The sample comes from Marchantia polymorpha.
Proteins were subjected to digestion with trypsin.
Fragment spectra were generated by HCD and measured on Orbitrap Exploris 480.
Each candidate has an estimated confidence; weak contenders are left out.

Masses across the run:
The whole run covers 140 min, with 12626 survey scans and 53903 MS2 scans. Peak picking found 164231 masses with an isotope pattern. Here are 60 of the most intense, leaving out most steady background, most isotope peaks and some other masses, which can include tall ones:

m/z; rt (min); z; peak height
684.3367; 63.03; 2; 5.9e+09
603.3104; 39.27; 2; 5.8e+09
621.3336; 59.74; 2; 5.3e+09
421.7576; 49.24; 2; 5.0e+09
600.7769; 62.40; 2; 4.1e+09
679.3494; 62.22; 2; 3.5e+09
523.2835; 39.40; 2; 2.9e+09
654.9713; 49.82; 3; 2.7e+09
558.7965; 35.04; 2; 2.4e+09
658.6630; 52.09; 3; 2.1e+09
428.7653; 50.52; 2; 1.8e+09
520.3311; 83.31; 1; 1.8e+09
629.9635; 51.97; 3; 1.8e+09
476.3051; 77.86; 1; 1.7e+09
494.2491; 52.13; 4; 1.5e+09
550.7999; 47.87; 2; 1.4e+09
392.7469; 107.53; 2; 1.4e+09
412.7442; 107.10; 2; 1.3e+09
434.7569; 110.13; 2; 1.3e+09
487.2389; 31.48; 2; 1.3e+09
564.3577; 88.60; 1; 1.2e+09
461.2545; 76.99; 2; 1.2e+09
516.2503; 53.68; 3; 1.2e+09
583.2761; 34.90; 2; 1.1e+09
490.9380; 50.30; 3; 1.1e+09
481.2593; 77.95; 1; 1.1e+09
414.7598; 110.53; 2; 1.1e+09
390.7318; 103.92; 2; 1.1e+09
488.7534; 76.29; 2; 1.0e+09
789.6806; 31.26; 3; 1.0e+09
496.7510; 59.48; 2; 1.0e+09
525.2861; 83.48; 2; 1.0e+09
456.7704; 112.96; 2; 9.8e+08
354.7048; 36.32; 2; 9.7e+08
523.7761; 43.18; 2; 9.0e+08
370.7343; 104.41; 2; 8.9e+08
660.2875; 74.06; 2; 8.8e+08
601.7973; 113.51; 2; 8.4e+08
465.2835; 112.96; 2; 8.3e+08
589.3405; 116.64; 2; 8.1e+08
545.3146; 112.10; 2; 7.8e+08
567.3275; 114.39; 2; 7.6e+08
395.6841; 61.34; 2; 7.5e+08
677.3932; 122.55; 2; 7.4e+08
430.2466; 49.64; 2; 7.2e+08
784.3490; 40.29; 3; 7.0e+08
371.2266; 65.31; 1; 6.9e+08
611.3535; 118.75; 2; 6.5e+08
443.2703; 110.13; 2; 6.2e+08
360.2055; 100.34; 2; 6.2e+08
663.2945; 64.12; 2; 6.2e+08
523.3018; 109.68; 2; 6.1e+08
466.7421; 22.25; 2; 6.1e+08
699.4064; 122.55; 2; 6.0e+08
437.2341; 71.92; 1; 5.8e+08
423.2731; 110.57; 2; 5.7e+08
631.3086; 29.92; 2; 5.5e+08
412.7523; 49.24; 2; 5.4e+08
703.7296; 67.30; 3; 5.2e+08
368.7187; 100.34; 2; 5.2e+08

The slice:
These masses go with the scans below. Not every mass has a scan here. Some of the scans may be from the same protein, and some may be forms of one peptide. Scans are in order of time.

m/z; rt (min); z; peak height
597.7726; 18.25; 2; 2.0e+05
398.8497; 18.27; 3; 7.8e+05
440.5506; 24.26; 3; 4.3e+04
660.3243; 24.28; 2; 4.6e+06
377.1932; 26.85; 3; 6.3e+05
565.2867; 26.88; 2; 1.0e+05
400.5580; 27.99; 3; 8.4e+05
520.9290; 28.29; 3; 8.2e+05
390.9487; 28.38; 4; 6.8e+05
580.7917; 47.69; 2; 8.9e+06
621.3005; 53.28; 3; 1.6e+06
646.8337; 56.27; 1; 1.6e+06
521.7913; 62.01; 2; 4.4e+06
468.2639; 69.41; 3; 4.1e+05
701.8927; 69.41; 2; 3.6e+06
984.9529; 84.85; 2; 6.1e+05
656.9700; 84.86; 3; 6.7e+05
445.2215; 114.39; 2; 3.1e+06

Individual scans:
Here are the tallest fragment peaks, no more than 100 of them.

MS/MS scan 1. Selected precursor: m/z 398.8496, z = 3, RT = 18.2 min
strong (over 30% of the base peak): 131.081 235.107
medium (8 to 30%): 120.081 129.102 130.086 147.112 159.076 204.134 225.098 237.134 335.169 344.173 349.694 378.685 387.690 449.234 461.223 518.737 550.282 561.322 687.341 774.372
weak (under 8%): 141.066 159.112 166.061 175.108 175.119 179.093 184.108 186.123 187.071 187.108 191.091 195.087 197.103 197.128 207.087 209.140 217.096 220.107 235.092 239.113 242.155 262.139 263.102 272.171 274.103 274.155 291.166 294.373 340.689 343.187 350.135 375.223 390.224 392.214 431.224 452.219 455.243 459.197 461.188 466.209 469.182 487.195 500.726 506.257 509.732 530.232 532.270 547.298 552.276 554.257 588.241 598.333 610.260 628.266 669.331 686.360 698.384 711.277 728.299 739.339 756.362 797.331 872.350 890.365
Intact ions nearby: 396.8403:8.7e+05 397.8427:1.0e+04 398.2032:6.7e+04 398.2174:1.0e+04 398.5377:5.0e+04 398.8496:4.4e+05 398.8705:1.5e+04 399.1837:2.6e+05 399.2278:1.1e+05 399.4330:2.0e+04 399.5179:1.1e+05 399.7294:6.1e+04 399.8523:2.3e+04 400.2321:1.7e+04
Marked peaks:
y(1) +K 147.11
y(2) +G 204.13
y(3) +S 291.17
y(4) +T 392.21
y(5) +G 449.23
y(6) +T 550.28
y(7) +H 687.34
y(7)++ 344.17
y(8) +S 774.37
y(8)++ 387.69
y(9)++ +F 461.22
y(10)++ +D 518.74
y(11)++ +A 554.26
b(2) +SA 159.08
b(3) +D 274.10
y(1)-H2O 129.10
y(1)-NH3 130.09
y(2)-H2O 186.12
y(2)-NH3 187.11
y(5)-H2O 431.22
y(6)-H2O 532.27
y(7)-H2O 669.33
y(7)-H2O++ 335.17
y(8)-H2O 756.36
y(8)-H2O++ 378.69
y(9)-H2O++ 452.22
y(10)-H2O++ 509.73
b(2)-H2O 141.07
b(7)-H2O 728.30
a(2) 131.08
int. AD 187.07
int. SH-CO 197.10
int. SH-H2O 207.09
int. FS-H2O 217.10
int. SH 225.10
int. FS 235.11
int. HT 239.11
int. DF 263.10
int. DFS 350.14
int. DFSH 487.20
immonium F 120.08
Call: SADFSHTGTSGK
Estimated probability: 99%
Source protein: C2H2-type domain-containing protein (AXG93_2294s1380, A0A176WEI8)

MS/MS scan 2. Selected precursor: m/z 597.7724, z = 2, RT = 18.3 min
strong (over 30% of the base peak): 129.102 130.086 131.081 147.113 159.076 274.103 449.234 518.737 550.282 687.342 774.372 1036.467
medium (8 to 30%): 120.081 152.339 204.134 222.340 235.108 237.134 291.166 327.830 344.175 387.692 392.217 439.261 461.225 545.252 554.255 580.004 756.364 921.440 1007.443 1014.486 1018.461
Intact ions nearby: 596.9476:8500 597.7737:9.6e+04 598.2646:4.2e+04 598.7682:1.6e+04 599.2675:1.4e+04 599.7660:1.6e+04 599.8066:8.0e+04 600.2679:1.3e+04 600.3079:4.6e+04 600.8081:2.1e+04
Same neutral mass as scan 1, in a different charge state and at about the same time. The peaks in common include that scan's y(6), y(7), y(7)++, y(8), y(8)++, y(9)++, y(10)++ and y(11)++.
Marked peaks:
y(1) +K 147.11
y(2) +G 204.13
y(3) +S 291.17
y(4) +T 392.22
y(5) +G 449.23
y(6) +T 550.28
y(7) +H 687.34
y(7)++ 344.18
y(8) +S 774.37
y(8)++ 387.69
y(9) +F 921.44
y(9)++ 461.23
y(10) +D 1036.47
y(10)++ 518.74
y(11)++ +A 554.26
b(2) +SA 159.08
b(3) +D 274.10
y(1)-H2O 129.10
y(1)-NH3 130.09
y(8)-H2O 756.36
y(10)-H2O 1018.46
y(11)-H2O++ 545.25
a(2) 131.08
int. FS 235.11
immonium F 120.08
Call: SADFSHTGTSGK
Estimated probability: 99%
Source protein: C2H2-type domain-containing protein (AXG93_2294s1380, A0A176WEI8)

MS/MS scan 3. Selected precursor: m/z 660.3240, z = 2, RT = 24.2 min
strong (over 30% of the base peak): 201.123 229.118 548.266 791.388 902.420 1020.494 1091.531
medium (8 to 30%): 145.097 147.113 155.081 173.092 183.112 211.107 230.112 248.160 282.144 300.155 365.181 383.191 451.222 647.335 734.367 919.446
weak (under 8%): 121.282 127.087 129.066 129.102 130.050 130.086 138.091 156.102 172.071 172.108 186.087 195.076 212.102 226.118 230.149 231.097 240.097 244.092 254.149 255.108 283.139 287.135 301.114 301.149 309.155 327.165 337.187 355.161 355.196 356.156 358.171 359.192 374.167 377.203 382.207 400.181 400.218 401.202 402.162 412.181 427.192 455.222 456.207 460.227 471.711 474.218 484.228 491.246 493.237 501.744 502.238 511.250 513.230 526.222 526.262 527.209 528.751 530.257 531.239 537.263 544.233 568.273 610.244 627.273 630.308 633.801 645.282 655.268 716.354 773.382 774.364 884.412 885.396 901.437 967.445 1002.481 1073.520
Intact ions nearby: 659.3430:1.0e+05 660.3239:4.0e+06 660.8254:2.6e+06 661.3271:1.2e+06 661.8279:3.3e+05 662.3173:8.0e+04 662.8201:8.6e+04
Marked peaks:
y(1) +K 147.11
y(2) +T 248.16
y(3) +E 377.20
y(4) +N 491.25
y(5) +G 548.27
y(6) +V 647.34
y(7) +S 734.37
y(8) +G 791.39
y(9) +Q 919.45
y(9)++ 460.23
y(10) +T 1020.49
y(11) +A 1091.53
b(2) +EV 229.12
b(3) +A 300.16
b(4) +T 401.20
y(1)-H2O 129.10
y(1)-NH3 130.09
y(2)-H2O 230.15
y(3)-H2O 359.19
y(4)-NH3 474.22
y(5)-H2O 530.26
y(5)-NH3 531.24
y(6)-NH3 630.31
y(7)-H2O 716.35
y(8)-H2O 773.38
y(8)-NH3 774.36
y(9)-H2O 901.44
y(9)-NH3 902.42
y(9)-H2O++ 451.22
y(10)-H2O 1002.48
y(10)-H2O++ 501.74
y(10)-NH3++ 502.24
y(11)-H2O 1073.52
y(11)-H2O++ 537.26
b(2)-H2O 211.11
b(3)-H2O 282.14
b(4)-H2O 383.19
b(5)-H2O 511.25
b(6)-H2O 568.27
a(2) 201.12
int. AT-CO 145.10
int. AT-H2O 155.08
int. GN 172.07
int. AT 173.09
int. QG 186.09
int. TQ-H2O 212.10
int. TQ 230.11
int. ET 231.10
int. NE 244.09
int. ATQ-H2O 283.14
int. TQG 287.14
int. GNE 301.11
int. ATQ 301.15
int. ATQG 358.17
int. TQGS 374.17
int. VGNE 400.18
int. VATQ 400.22
int. GNET 402.16
Call: EVATQGSVGNETK
Estimated probability: 99%
Source protein: C2H2-type domain-containing protein (AXG93_2294s1380, A0A176WEI8)

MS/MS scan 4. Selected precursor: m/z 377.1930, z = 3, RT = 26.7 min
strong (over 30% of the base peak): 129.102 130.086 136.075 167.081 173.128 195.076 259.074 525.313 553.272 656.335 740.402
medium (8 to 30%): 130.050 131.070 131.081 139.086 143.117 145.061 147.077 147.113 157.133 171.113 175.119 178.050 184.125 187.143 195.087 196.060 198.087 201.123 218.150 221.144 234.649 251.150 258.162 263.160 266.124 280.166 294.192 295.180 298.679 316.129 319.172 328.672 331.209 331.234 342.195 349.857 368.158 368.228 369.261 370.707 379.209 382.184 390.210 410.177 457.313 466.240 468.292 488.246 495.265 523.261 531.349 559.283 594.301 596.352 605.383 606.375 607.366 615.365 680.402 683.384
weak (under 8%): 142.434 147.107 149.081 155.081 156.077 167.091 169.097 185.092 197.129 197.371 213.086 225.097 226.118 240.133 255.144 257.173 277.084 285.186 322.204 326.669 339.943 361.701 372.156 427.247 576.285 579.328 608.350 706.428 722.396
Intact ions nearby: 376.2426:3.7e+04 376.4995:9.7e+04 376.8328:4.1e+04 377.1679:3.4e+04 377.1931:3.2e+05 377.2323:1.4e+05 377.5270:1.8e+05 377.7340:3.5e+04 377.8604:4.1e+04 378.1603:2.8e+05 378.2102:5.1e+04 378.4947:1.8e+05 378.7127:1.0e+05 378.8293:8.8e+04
Marked peaks:
y(1) +K 147.11
y(2) +A 218.15
y(3) +L 331.23
y(4) +H 468.29
y(4)++ 234.65
y(5) +G 525.31
y(5)++ 263.16
y(6) +A 596.35
y(6)++ 298.68
y(7) +S 683.38
y(7)++ 342.20
y(8) +G 740.40
y(8)++ 370.71
y(9)++ +L 427.25
b(2) +EM[Oxidation] 277.08
y(1)-H2O 129.10
y(1)-NH3 130.09
y(2)-NH3 201.12
y(6)-NH3 579.33
y(8)-H2O 722.40
y(8)-H2O++ 361.70
b(2)-CH4SO 213.09
b(2)-H2O 259.07
b(3)-H2O 372.16
int. AGH 266.12
int. AGHL 379.21
Call: EM[Oxidation]LGSAGHLAK
Estimated probability: 99%
Source protein: C2H2-type domain-containing protein (AXG93_2294s1380, A0A176WEI8)

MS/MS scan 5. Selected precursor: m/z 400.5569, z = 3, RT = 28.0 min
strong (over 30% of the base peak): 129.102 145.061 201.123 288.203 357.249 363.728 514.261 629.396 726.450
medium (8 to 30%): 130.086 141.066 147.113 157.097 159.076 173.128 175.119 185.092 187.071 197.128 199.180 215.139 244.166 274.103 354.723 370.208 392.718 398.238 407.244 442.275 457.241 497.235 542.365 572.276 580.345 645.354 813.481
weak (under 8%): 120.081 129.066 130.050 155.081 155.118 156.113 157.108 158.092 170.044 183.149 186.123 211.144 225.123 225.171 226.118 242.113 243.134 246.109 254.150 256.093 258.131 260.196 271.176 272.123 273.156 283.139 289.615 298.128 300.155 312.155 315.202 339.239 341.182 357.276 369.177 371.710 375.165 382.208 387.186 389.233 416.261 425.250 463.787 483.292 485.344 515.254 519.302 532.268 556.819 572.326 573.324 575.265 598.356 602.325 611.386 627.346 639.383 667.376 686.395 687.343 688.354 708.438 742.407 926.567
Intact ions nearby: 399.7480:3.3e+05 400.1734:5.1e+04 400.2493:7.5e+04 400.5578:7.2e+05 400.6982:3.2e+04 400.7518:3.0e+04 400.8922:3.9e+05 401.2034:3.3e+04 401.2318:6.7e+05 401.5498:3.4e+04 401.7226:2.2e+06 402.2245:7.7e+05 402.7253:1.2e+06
Marked peaks:
y(1) +K 147.11
y(2) +L 260.20
y(3) +P 357.25
y(4) +K 485.34
y(5) +G 542.37
y(6) +S 629.40
y(6)++ 315.20
y(7) +P 726.45
y(7)++ 363.73
y(8) +S 813.48
y(8)++ 407.24
y(9) +L 926.57
y(9)++ 463.79
y(11)++ +GE 556.82
b(2) +SG 145.06
b(3) +E 274.10
b(4) +L 387.19
y(1)-H2O 129.10
y(1)-NH3 130.09
y(3)-H2O 339.24
y(6)-H2O 611.39
y(7)-H2O 708.44
y(7)-H2O++ 354.72
y(8)-H2O++ 398.24
y(10)-H2O++ 519.30
b(3)-H2O 256.09
b(4)-H2O 369.18
a(3) 246.11
int. PSG 242.11
int. SPS 272.12
int. SGK 273.16
int. GEL 300.16
int. PSGK 370.21
int. PSGKPL 580.35
Call: SGELSPSGKPLK
Estimated probability: 99%
Source protein: C2H2-type domain-containing protein (AXG93_2294s1380, A0A176WEI8)

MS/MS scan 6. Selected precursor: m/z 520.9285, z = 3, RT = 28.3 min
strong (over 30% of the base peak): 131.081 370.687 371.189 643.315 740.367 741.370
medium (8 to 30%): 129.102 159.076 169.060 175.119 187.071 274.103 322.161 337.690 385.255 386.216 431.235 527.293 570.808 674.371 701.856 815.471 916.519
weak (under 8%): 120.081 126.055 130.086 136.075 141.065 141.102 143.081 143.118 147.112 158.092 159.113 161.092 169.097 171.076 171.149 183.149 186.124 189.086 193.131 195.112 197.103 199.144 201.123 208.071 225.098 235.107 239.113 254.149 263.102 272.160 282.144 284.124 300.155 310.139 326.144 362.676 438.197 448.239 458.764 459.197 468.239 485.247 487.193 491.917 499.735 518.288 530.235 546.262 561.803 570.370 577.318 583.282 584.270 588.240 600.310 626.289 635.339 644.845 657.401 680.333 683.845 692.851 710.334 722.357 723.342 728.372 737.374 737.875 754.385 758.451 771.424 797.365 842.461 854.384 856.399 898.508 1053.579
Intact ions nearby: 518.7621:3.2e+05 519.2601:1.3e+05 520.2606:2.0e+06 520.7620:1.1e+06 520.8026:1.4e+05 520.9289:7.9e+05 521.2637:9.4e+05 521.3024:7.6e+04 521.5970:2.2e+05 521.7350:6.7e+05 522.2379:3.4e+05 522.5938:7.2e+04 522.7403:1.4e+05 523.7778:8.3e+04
Compared with scan 2, this peptide measures about 366.23 Da heavier. Recurring here: that scan's b(2) and b(3). Moved by the same mass: scan 2's y(2) to 570.37 (y(5) here), y(3) to 657.40 (y(6) here), y(4) to 758.45 (y(7) here), y(5) to 815.47 (y(8) here), y(6) to 916.52 (y(9) here).
Marked peaks:
y(1) +R 175.12
y(3) +PL 385.26
y(3)++ 193.13
y(5) +GK 570.37
y(6) +S 657.40
y(7) +T 758.45
y(8) +G 815.47
y(9) +T 916.52
y(9)++ 458.76
y(10) +H 1053.58
y(10)++ 527.29
y(11)++ +S 570.81
y(13)++ +DF 701.86
y(13)+++ 468.24
y(14)++ +A 737.37
y(14)+++ 491.92
b(2) +SA 159.08
b(3) +D 274.10
y(1)-NH3 158.09
y(9)-H2O 898.51
y(10)-H2O++ 518.29
y(11)-H2O++ 561.80
y(12)-H2O++ 635.34
y(13)-H2O++ 692.85
y(14)-H2O++ 728.37
b(2)-H2O 141.07
a(2) 131.08
int. SHT 326.14
int. DFSH 487.19
immonium F 120.08
y(14)++ isotope 737.88
Call: SADFSHTGTSGKPLR
Estimated probability: 99%
Source protein: C2H2-type domain-containing protein (AXG93_2294s1380, A0A176WEI8)
Looks chimeric with: EGIPPDQQR, charge 2, m/z 520.26; its peaks: b(2) 187.07, b(3) 300.16, y(3) 431.24, y(4) 546.26, y(5) 643.32, y(6) 740.37

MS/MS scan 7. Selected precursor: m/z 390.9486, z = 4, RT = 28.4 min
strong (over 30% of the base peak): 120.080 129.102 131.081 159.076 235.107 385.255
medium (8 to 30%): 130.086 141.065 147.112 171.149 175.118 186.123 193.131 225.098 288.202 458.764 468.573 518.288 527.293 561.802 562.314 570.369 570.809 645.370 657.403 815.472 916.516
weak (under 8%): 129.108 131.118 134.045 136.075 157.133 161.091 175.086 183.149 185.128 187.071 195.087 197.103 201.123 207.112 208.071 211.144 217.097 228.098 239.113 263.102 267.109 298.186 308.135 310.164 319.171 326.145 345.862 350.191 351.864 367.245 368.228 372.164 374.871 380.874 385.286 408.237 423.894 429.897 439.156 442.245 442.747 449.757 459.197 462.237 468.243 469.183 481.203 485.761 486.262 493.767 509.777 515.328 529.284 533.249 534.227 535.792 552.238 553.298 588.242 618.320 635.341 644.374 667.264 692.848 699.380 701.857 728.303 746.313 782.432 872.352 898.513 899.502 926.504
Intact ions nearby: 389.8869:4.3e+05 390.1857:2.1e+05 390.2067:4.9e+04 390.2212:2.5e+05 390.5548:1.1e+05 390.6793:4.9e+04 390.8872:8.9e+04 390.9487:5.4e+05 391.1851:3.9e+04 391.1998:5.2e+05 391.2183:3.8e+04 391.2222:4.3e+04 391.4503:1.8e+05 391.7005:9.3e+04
The same neutral mass as scan 6, at another charge and at about the same time. The peaks in common include that scan's y(6), y(8), y(9), y(9)++, y(10)++, y(11)++, y(13)++ and y(13)+++.
Marked peaks:
y(1) +R 175.12
y(2) +L 288.20
y(3) +P 385.26
y(3)++ 193.13
y(5) +GK 570.37
y(6) +S 657.40
y(8) +GT 815.47
y(8)++ 408.24
y(9) +T 916.52
y(9)++ 458.76
y(10)++ +H 527.29
y(10)+++ 351.86
y(11)++ +S 570.81
y(11)+++ 380.87
y(12)+++ +F 429.90
y(13)++ +D 701.86
y(13)+++ 468.24
b(2) +SA 159.08
b(7) 746.31
y(3)-H2O 367.25
y(3)-NH3 368.23
y(9)-H2O 898.51
y(9)-H2O++ 449.76
y(10)-H2O++ 518.29
y(11)-H2O++ 561.80
y(12)-H2O++ 635.34
y(13)-H2O++ 692.85
b(2)-H2O 141.07
b(7)-H2O 728.30
a(2) 131.08
int. PL-CO 183.15
int. GK 186.12
int. AD 187.07
int. SH-CO 197.10
int. FS-CO 207.11
int. PL 211.14
int. FS-H2O 217.10
int. SH 225.10
int. FS 235.11
int. HT 239.11
int. DF 263.10
int. SHT-H2O 308.14
int. SHT 326.15
int. FSH 372.16
immonium F 120.08
y(13)+++ isotope 468.57
Call: SADFSHTGTSGKPLR
Estimated probability: 99%
Source protein: C2H2-type domain-containing protein (AXG93_2294s1380, A0A176WEI8)

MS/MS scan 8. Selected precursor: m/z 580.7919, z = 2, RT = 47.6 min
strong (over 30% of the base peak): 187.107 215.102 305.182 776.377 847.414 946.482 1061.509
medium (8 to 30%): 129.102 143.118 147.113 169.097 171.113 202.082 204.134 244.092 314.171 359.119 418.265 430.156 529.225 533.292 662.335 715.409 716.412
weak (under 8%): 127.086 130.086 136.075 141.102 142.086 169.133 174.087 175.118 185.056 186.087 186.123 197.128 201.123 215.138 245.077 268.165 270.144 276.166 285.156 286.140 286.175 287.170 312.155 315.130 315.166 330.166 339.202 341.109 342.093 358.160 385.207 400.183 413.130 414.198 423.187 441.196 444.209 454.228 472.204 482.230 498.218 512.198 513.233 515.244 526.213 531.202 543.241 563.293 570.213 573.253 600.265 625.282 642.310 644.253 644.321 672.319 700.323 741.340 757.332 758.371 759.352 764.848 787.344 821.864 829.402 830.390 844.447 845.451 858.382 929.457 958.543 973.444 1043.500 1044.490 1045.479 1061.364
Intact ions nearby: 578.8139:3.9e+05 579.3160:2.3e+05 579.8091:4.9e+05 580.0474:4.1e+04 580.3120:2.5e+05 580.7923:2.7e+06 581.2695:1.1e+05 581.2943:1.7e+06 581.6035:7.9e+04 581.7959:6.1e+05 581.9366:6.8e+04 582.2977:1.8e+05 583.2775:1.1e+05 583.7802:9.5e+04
Marked peaks:
y(1) +K 147.11
y(2) +G 204.13
y(3) +T 305.18
y(4) +I 418.27
y(5) +D 533.29
y(6) +E 662.34
y(7) +N 776.38
y(8) +A 847.41
y(9) +V 946.48
y(10) +D 1061.51
b(2) +VD 215.10
b(3) +V 314.17
b(4) +A 385.21
y(1)-H2O 129.10
y(1)-NH3 130.09
y(2)-H2O 186.12
y(3)-H2O 287.17
y(6)-H2O 644.32
y(7)-H2O 758.37
y(7)-NH3 759.35
y(8)-H2O 829.40
y(8)-NH3 830.39
y(9)-NH3 929.46
y(10)-H2O 1043.50
y(10)-NH3 1044.49
a(2) 187.11
a(3) 286.18
int. VA-CO 143.12
int. VA 171.11
int. AN 186.09
int. IT-H2O 197.13
int. IT 215.14
int. NE 244.09
int. ED 245.08
int. VAN 285.16
int. DVA 286.14
int. DIT-H2O 312.16
int. ANE 315.13
int. DIT 330.17
int. NED-H2O 341.11
int. EDI 358.16
int. NED 359.12
int. DVAN 400.18
int. VANE 414.20
int. ANED 430.16
int. NEDI 472.20
Call: VDVANEDITGK
Estimated probability: 99%
Source protein: C2H2-type domain-containing protein (AXG93_2294s1380, A0A176WEI8)

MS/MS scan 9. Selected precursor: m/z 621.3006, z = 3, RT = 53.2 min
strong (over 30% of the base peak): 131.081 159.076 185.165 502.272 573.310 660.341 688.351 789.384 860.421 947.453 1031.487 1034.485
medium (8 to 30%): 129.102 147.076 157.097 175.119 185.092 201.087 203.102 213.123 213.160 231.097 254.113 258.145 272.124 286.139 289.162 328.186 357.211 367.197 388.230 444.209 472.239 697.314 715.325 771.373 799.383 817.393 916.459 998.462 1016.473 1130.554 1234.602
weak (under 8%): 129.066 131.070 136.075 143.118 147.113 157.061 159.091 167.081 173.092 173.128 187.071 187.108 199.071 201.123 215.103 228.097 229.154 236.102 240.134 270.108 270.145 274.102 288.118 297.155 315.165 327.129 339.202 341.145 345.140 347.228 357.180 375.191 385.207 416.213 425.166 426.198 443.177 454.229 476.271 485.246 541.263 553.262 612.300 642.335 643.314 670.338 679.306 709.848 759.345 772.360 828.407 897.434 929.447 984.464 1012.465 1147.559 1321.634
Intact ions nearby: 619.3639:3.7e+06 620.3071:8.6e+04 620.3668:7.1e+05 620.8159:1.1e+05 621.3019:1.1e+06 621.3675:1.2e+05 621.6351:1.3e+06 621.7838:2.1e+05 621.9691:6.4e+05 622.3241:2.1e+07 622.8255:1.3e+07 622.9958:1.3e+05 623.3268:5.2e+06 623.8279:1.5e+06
Marked peaks:
y(1) +R 175.12
y(2) +N 289.16
y(3) +V 388.23
y(4) +N 502.27
y(5) +A 573.31
y(6) +S 660.34
y(7) +E 789.38
y(8) +A 860.42
y(9) +S 947.45
y(10) +S 1034.49
y(11) +I 1147.56
y(12) +S 1234.60
y(13) +S 1321.63
y(14)++ +P 709.85
b(2) +SA 159.08
b(3) +V 258.15
b(4) +G 315.17
b(5) +E 444.21
b(6) +P 541.26
b(8) +SS 715.33
b(9) +I 828.41
y(4)-NH3 485.25
y(6)-H2O 642.34
y(6)-NH3 643.31
y(7)-H2O 771.37
y(7)-NH3 772.36
y(9)-H2O 929.45
y(10)-H2O 1016.47
b(3)-H2O 240.13
b(4)-H2O 297.16
b(5)-H2O 426.20
b(8)-H2O 697.31
b(10)-H2O 897.43
b(11)-H2O 984.46
a(2) 131.08
a(5) 416.21
int. VG-CO 129.10
int. VG 157.10
int. PS-H2O 167.08
int. AE-CO 173.09
int. SI-CO 173.13
int. PS 185.09
int. GE 187.07
int. AE 201.09
int. SI 201.12
int. PSS-H2O 254.11
int. SAE-H2O 270.11
int. PSS 272.12
int. VGE 286.14
int. SAE 288.12
int. PSSI 385.21
int. PSSIS 472.24
Call: SAVGEPSSISSAESANVNR
Estimated probability: 99%
Source protein: C2H2-type domain-containing protein (AXG93_2294s1380, A0A176WEI8)

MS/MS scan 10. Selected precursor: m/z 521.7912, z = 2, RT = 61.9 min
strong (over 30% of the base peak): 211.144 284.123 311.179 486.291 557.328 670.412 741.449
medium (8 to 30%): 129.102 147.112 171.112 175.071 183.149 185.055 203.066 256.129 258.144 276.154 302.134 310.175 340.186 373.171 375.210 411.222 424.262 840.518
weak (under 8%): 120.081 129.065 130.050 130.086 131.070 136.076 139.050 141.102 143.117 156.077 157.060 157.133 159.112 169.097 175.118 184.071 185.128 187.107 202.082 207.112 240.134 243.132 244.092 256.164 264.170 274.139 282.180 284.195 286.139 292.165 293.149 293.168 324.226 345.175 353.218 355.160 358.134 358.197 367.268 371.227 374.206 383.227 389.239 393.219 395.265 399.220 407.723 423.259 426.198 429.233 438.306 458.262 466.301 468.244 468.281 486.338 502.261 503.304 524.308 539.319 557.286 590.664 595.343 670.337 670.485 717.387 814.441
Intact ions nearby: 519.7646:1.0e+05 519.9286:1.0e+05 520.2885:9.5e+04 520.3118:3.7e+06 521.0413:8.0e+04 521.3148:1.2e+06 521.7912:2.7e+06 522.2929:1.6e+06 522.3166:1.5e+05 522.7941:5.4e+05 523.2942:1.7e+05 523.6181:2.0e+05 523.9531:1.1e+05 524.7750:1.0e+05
Marked peaks:
y(1) +K 147.11
y(2) +E 276.15
y(3) +L 389.24
y(4) +P 486.29
y(5) +A 557.33
y(6) +I 670.41
y(7) +A 741.45
y(7)++ 371.23
y(8) +V 840.52
b(2) +DS 203.07
b(3) +V 302.13
b(4) +A 373.17
b(6) +IA 557.29
y(1)-H2O 129.10
y(1)-NH3 130.09
y(2)-H2O 258.14
y(4)-H2O 468.28
y(5)-H2O 539.32
b(2)-H2O 185.06
b(3)-H2O 284.12
b(4)-H2O 355.16
b(5)-H2O 468.24
a(2) 175.07
a(3) 274.14
a(4) 345.18
int. AP-CO 141.10
int. VA-CO 143.12
int. AI-CO 157.13
int. SV-CO 159.11
int. AP 169.10
int. VA 171.11
int. PL-CO 183.15
int. AI 185.13
int. SV 187.11
int. PL 211.14
int. LE 243.13
int. AIA 256.16
int. IAP 282.18
int. VAI 284.20
int. PLE 340.19
int. AIAP 353.22
int. IAPL 395.27
int. APLE 411.22
Call: DSVAIAPLEK
Estimated probability: 99%
Source protein: C2H2-type domain-containing protein (AXG93_2294s1380, A0A176WEI8)

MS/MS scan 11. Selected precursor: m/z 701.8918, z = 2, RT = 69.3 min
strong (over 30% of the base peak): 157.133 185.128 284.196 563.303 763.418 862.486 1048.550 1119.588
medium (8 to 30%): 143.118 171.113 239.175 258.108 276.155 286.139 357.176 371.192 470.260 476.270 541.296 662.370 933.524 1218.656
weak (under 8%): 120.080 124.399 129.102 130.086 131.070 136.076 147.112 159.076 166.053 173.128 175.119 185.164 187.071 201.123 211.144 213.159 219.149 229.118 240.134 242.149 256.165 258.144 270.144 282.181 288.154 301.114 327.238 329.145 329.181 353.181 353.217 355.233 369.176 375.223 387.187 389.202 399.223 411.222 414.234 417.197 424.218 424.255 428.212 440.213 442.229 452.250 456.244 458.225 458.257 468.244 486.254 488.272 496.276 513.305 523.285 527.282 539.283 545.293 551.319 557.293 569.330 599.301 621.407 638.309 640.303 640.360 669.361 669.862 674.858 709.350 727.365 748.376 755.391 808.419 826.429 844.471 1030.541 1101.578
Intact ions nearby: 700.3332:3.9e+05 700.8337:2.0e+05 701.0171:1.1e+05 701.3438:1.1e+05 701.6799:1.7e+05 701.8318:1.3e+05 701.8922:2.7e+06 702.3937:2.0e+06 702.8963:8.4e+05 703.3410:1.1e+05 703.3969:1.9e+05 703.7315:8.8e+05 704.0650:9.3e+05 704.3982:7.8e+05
Marked peaks:
y(1) +K 147.11
y(2) +E 276.16
y(3) +V 375.22
y(4) +T 476.27
y(5) +S 563.30
y(6) +V 662.37
y(7) +T 763.42
y(8) +V 862.49
y(9) +A 933.52
y(10) +D 1048.55
y(11) +A 1119.59
y(12) +V 1218.66
b(2) +AL 185.13
b(3) +V 284.20
b(4) +A 355.23
b(5) +D 470.26
b(6) +A 541.30
b(7) +V 640.36
y(1)-H2O 129.10
y(1)-NH3 130.09
y(2)-H2O 258.14
y(4)-H2O 458.26
y(5)-H2O 545.29
y(8)-H2O 844.47
y(10)-H2O 1030.54
y(11)-H2O 1101.58
b(5)-H2O 452.25
b(6)-H2O 523.29
a(2) 157.13
a(4) 327.24
a(6) 513.31
int. VA-CO 143.12
int. AD-CO 159.08
int. VA 171.11
int. VT-CO 173.13
int. LV-CO 185.16
int. AD 187.07
int. VT 201.12
int. LV 213.16
int. VE 229.12
int. ADA 258.11
int. TVS-H2O 270.14
int. VAD 286.14
int. TVS 288.15
int. VADA 357.18
int. DAVT 387.19
int. TVST 389.20
int. LVAD 399.22
int. STVE 417.20
Call: ALVADAVTVSTVEK
Estimated probability: 99%
Source protein: C2H2-type domain-containing protein (AXG93_2294s1380, A0A176WEI8)

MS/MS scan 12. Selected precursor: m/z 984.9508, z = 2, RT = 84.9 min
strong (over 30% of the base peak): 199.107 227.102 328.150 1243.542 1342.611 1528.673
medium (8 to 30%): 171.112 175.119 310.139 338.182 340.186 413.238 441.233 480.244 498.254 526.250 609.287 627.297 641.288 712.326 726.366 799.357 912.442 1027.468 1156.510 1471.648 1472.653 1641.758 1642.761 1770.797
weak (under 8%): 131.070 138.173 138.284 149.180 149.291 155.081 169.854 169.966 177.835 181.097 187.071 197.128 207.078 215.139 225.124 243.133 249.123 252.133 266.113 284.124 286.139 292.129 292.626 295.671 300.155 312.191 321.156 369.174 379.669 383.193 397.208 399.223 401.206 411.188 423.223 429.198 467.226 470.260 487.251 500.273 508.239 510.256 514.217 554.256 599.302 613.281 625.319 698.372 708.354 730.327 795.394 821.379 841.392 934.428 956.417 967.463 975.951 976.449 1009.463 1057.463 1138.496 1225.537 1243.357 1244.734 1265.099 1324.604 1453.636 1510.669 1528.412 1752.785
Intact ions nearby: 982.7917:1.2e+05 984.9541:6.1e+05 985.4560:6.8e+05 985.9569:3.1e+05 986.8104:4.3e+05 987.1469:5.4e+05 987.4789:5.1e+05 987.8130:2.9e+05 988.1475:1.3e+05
Marked peaks:
y(1) +R 175.12
y(2) +Y 338.18
y(3) +E 467.23
y(4) +S 554.26
y(5) +S 641.29
y(6) +A 712.33
y(7) +S 799.36
y(8) +L 912.44
y(9) +D 1027.47
y(10) +E 1156.51
y(11) +S 1243.54
y(12) +V 1342.61
y(13) +E 1471.65
y(14) +G 1528.67
y(15) +L 1641.76
y(15)++ 821.38
y(16) +E 1770.80
y(17)++ +P 934.43
b(2) +TP 199.11
b(3) +E 328.15
b(4) +L 441.23
b(5) +G 498.25
b(6) +E 627.30
b(7) +V 726.37
b(10) +SED 1057.46
y(2)-NH3 321.16
y(9)-H2O 1009.46
y(10)-H2O 1138.50
y(11)-H2O 1225.54
y(12)-H2O 1324.60
y(13)-H2O 1453.64
y(14)-H2O 1510.67
y(16)-H2O 1752.79
b(2)-H2O 181.10
b(3)-H2O 310.14
b(4)-H2O 423.22
b(5)-H2O 480.24
b(6)-H2O 609.29
b(7)-H2O 708.35
b(8)-H2O 795.39
a(2) 171.11
a(3) 300.16
a(4) 413.24
a(5) 470.26
a(6) 599.30
a(7) 698.37
precursor-H2O++ 975.95
precursor-NH3++ 976.45
int. GE 187.07
int. EL-CO 215.14
int. EL-H2O 225.12
int. PE 227.10
int. EL 243.13
int. GEV 286.14
int. PEL 340.19
int. PELG 397.21
int. LGEV 399.22
int. ELGE 429.20
int. PELGE 526.25
int. PELGEV 625.32
y(13) isotope 1472.65
y(15) isotope 1642.76
Call: TPELGEVSEDLSASSEYR
Estimated probability: 99%
Source protein: C2H2-type domain-containing protein (AXG93_2294s1380, A0A176WEI8)

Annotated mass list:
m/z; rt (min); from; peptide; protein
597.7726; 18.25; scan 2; SADFSHTGTSGK; C2H2-type domain-containing protein (A0A176WEI8)
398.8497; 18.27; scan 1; SADFSHTGTSGK; C2H2-type domain-containing protein (A0A176WEI8)
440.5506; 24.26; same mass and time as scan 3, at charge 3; EVATQGSVGNETK; C2H2-type domain-containing protein (A0A176WEI8)
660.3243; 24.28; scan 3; EVATQGSVGNETK; C2H2-type domain-containing protein (A0A176WEI8)
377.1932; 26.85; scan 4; EM[Oxidation]LGSAGHLAK; C2H2-type domain-containing protein (A0A176WEI8)
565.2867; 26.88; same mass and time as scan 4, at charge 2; EM[Oxidation]LGSAGHLAK; C2H2-type domain-containing protein (A0A176WEI8)
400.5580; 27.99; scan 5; SGELSPSGKPLK; C2H2-type domain-containing protein (A0A176WEI8)
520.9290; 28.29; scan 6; SADFSHTGTSGKPLR; C2H2-type domain-containing protein (A0A176WEI8)
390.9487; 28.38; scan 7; SADFSHTGTSGKPLR; C2H2-type domain-containing protein (A0A176WEI8)
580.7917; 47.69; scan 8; VDVANEDITGK; C2H2-type domain-containing protein (A0A176WEI8)
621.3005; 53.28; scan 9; SAVGEPSSISSAESANVNR; C2H2-type domain-containing protein (A0A176WEI8)
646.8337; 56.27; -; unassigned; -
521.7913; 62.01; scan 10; DSVAIAPLEK; C2H2-type domain-containing protein (A0A176WEI8)
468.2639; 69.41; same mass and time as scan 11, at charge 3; ALVADAVTVSTVEK; C2H2-type domain-containing protein (A0A176WEI8)
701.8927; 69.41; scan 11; ALVADAVTVSTVEK; C2H2-type domain-containing protein (A0A176WEI8)
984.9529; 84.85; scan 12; TPELGEVSEDLSASSEYR; C2H2-type domain-containing protein (A0A176WEI8)
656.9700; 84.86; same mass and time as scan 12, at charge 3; TPELGEVSEDLSASSEYR; C2H2-type domain-containing protein (A0A176WEI8)
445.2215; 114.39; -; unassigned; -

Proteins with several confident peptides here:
- Scans 1, 2, 3, 4, 5, 6, 7, 8, 9, 10, 11 and 12: 10 peptides of C2H2-type domain-containing protein (AXG93_2294s1380, A0A176WEI8). These scans cover residues 469-480, 489-503, 533-550, 552-570, 572-584, 592-623 and 652-665 of its 1153 residues.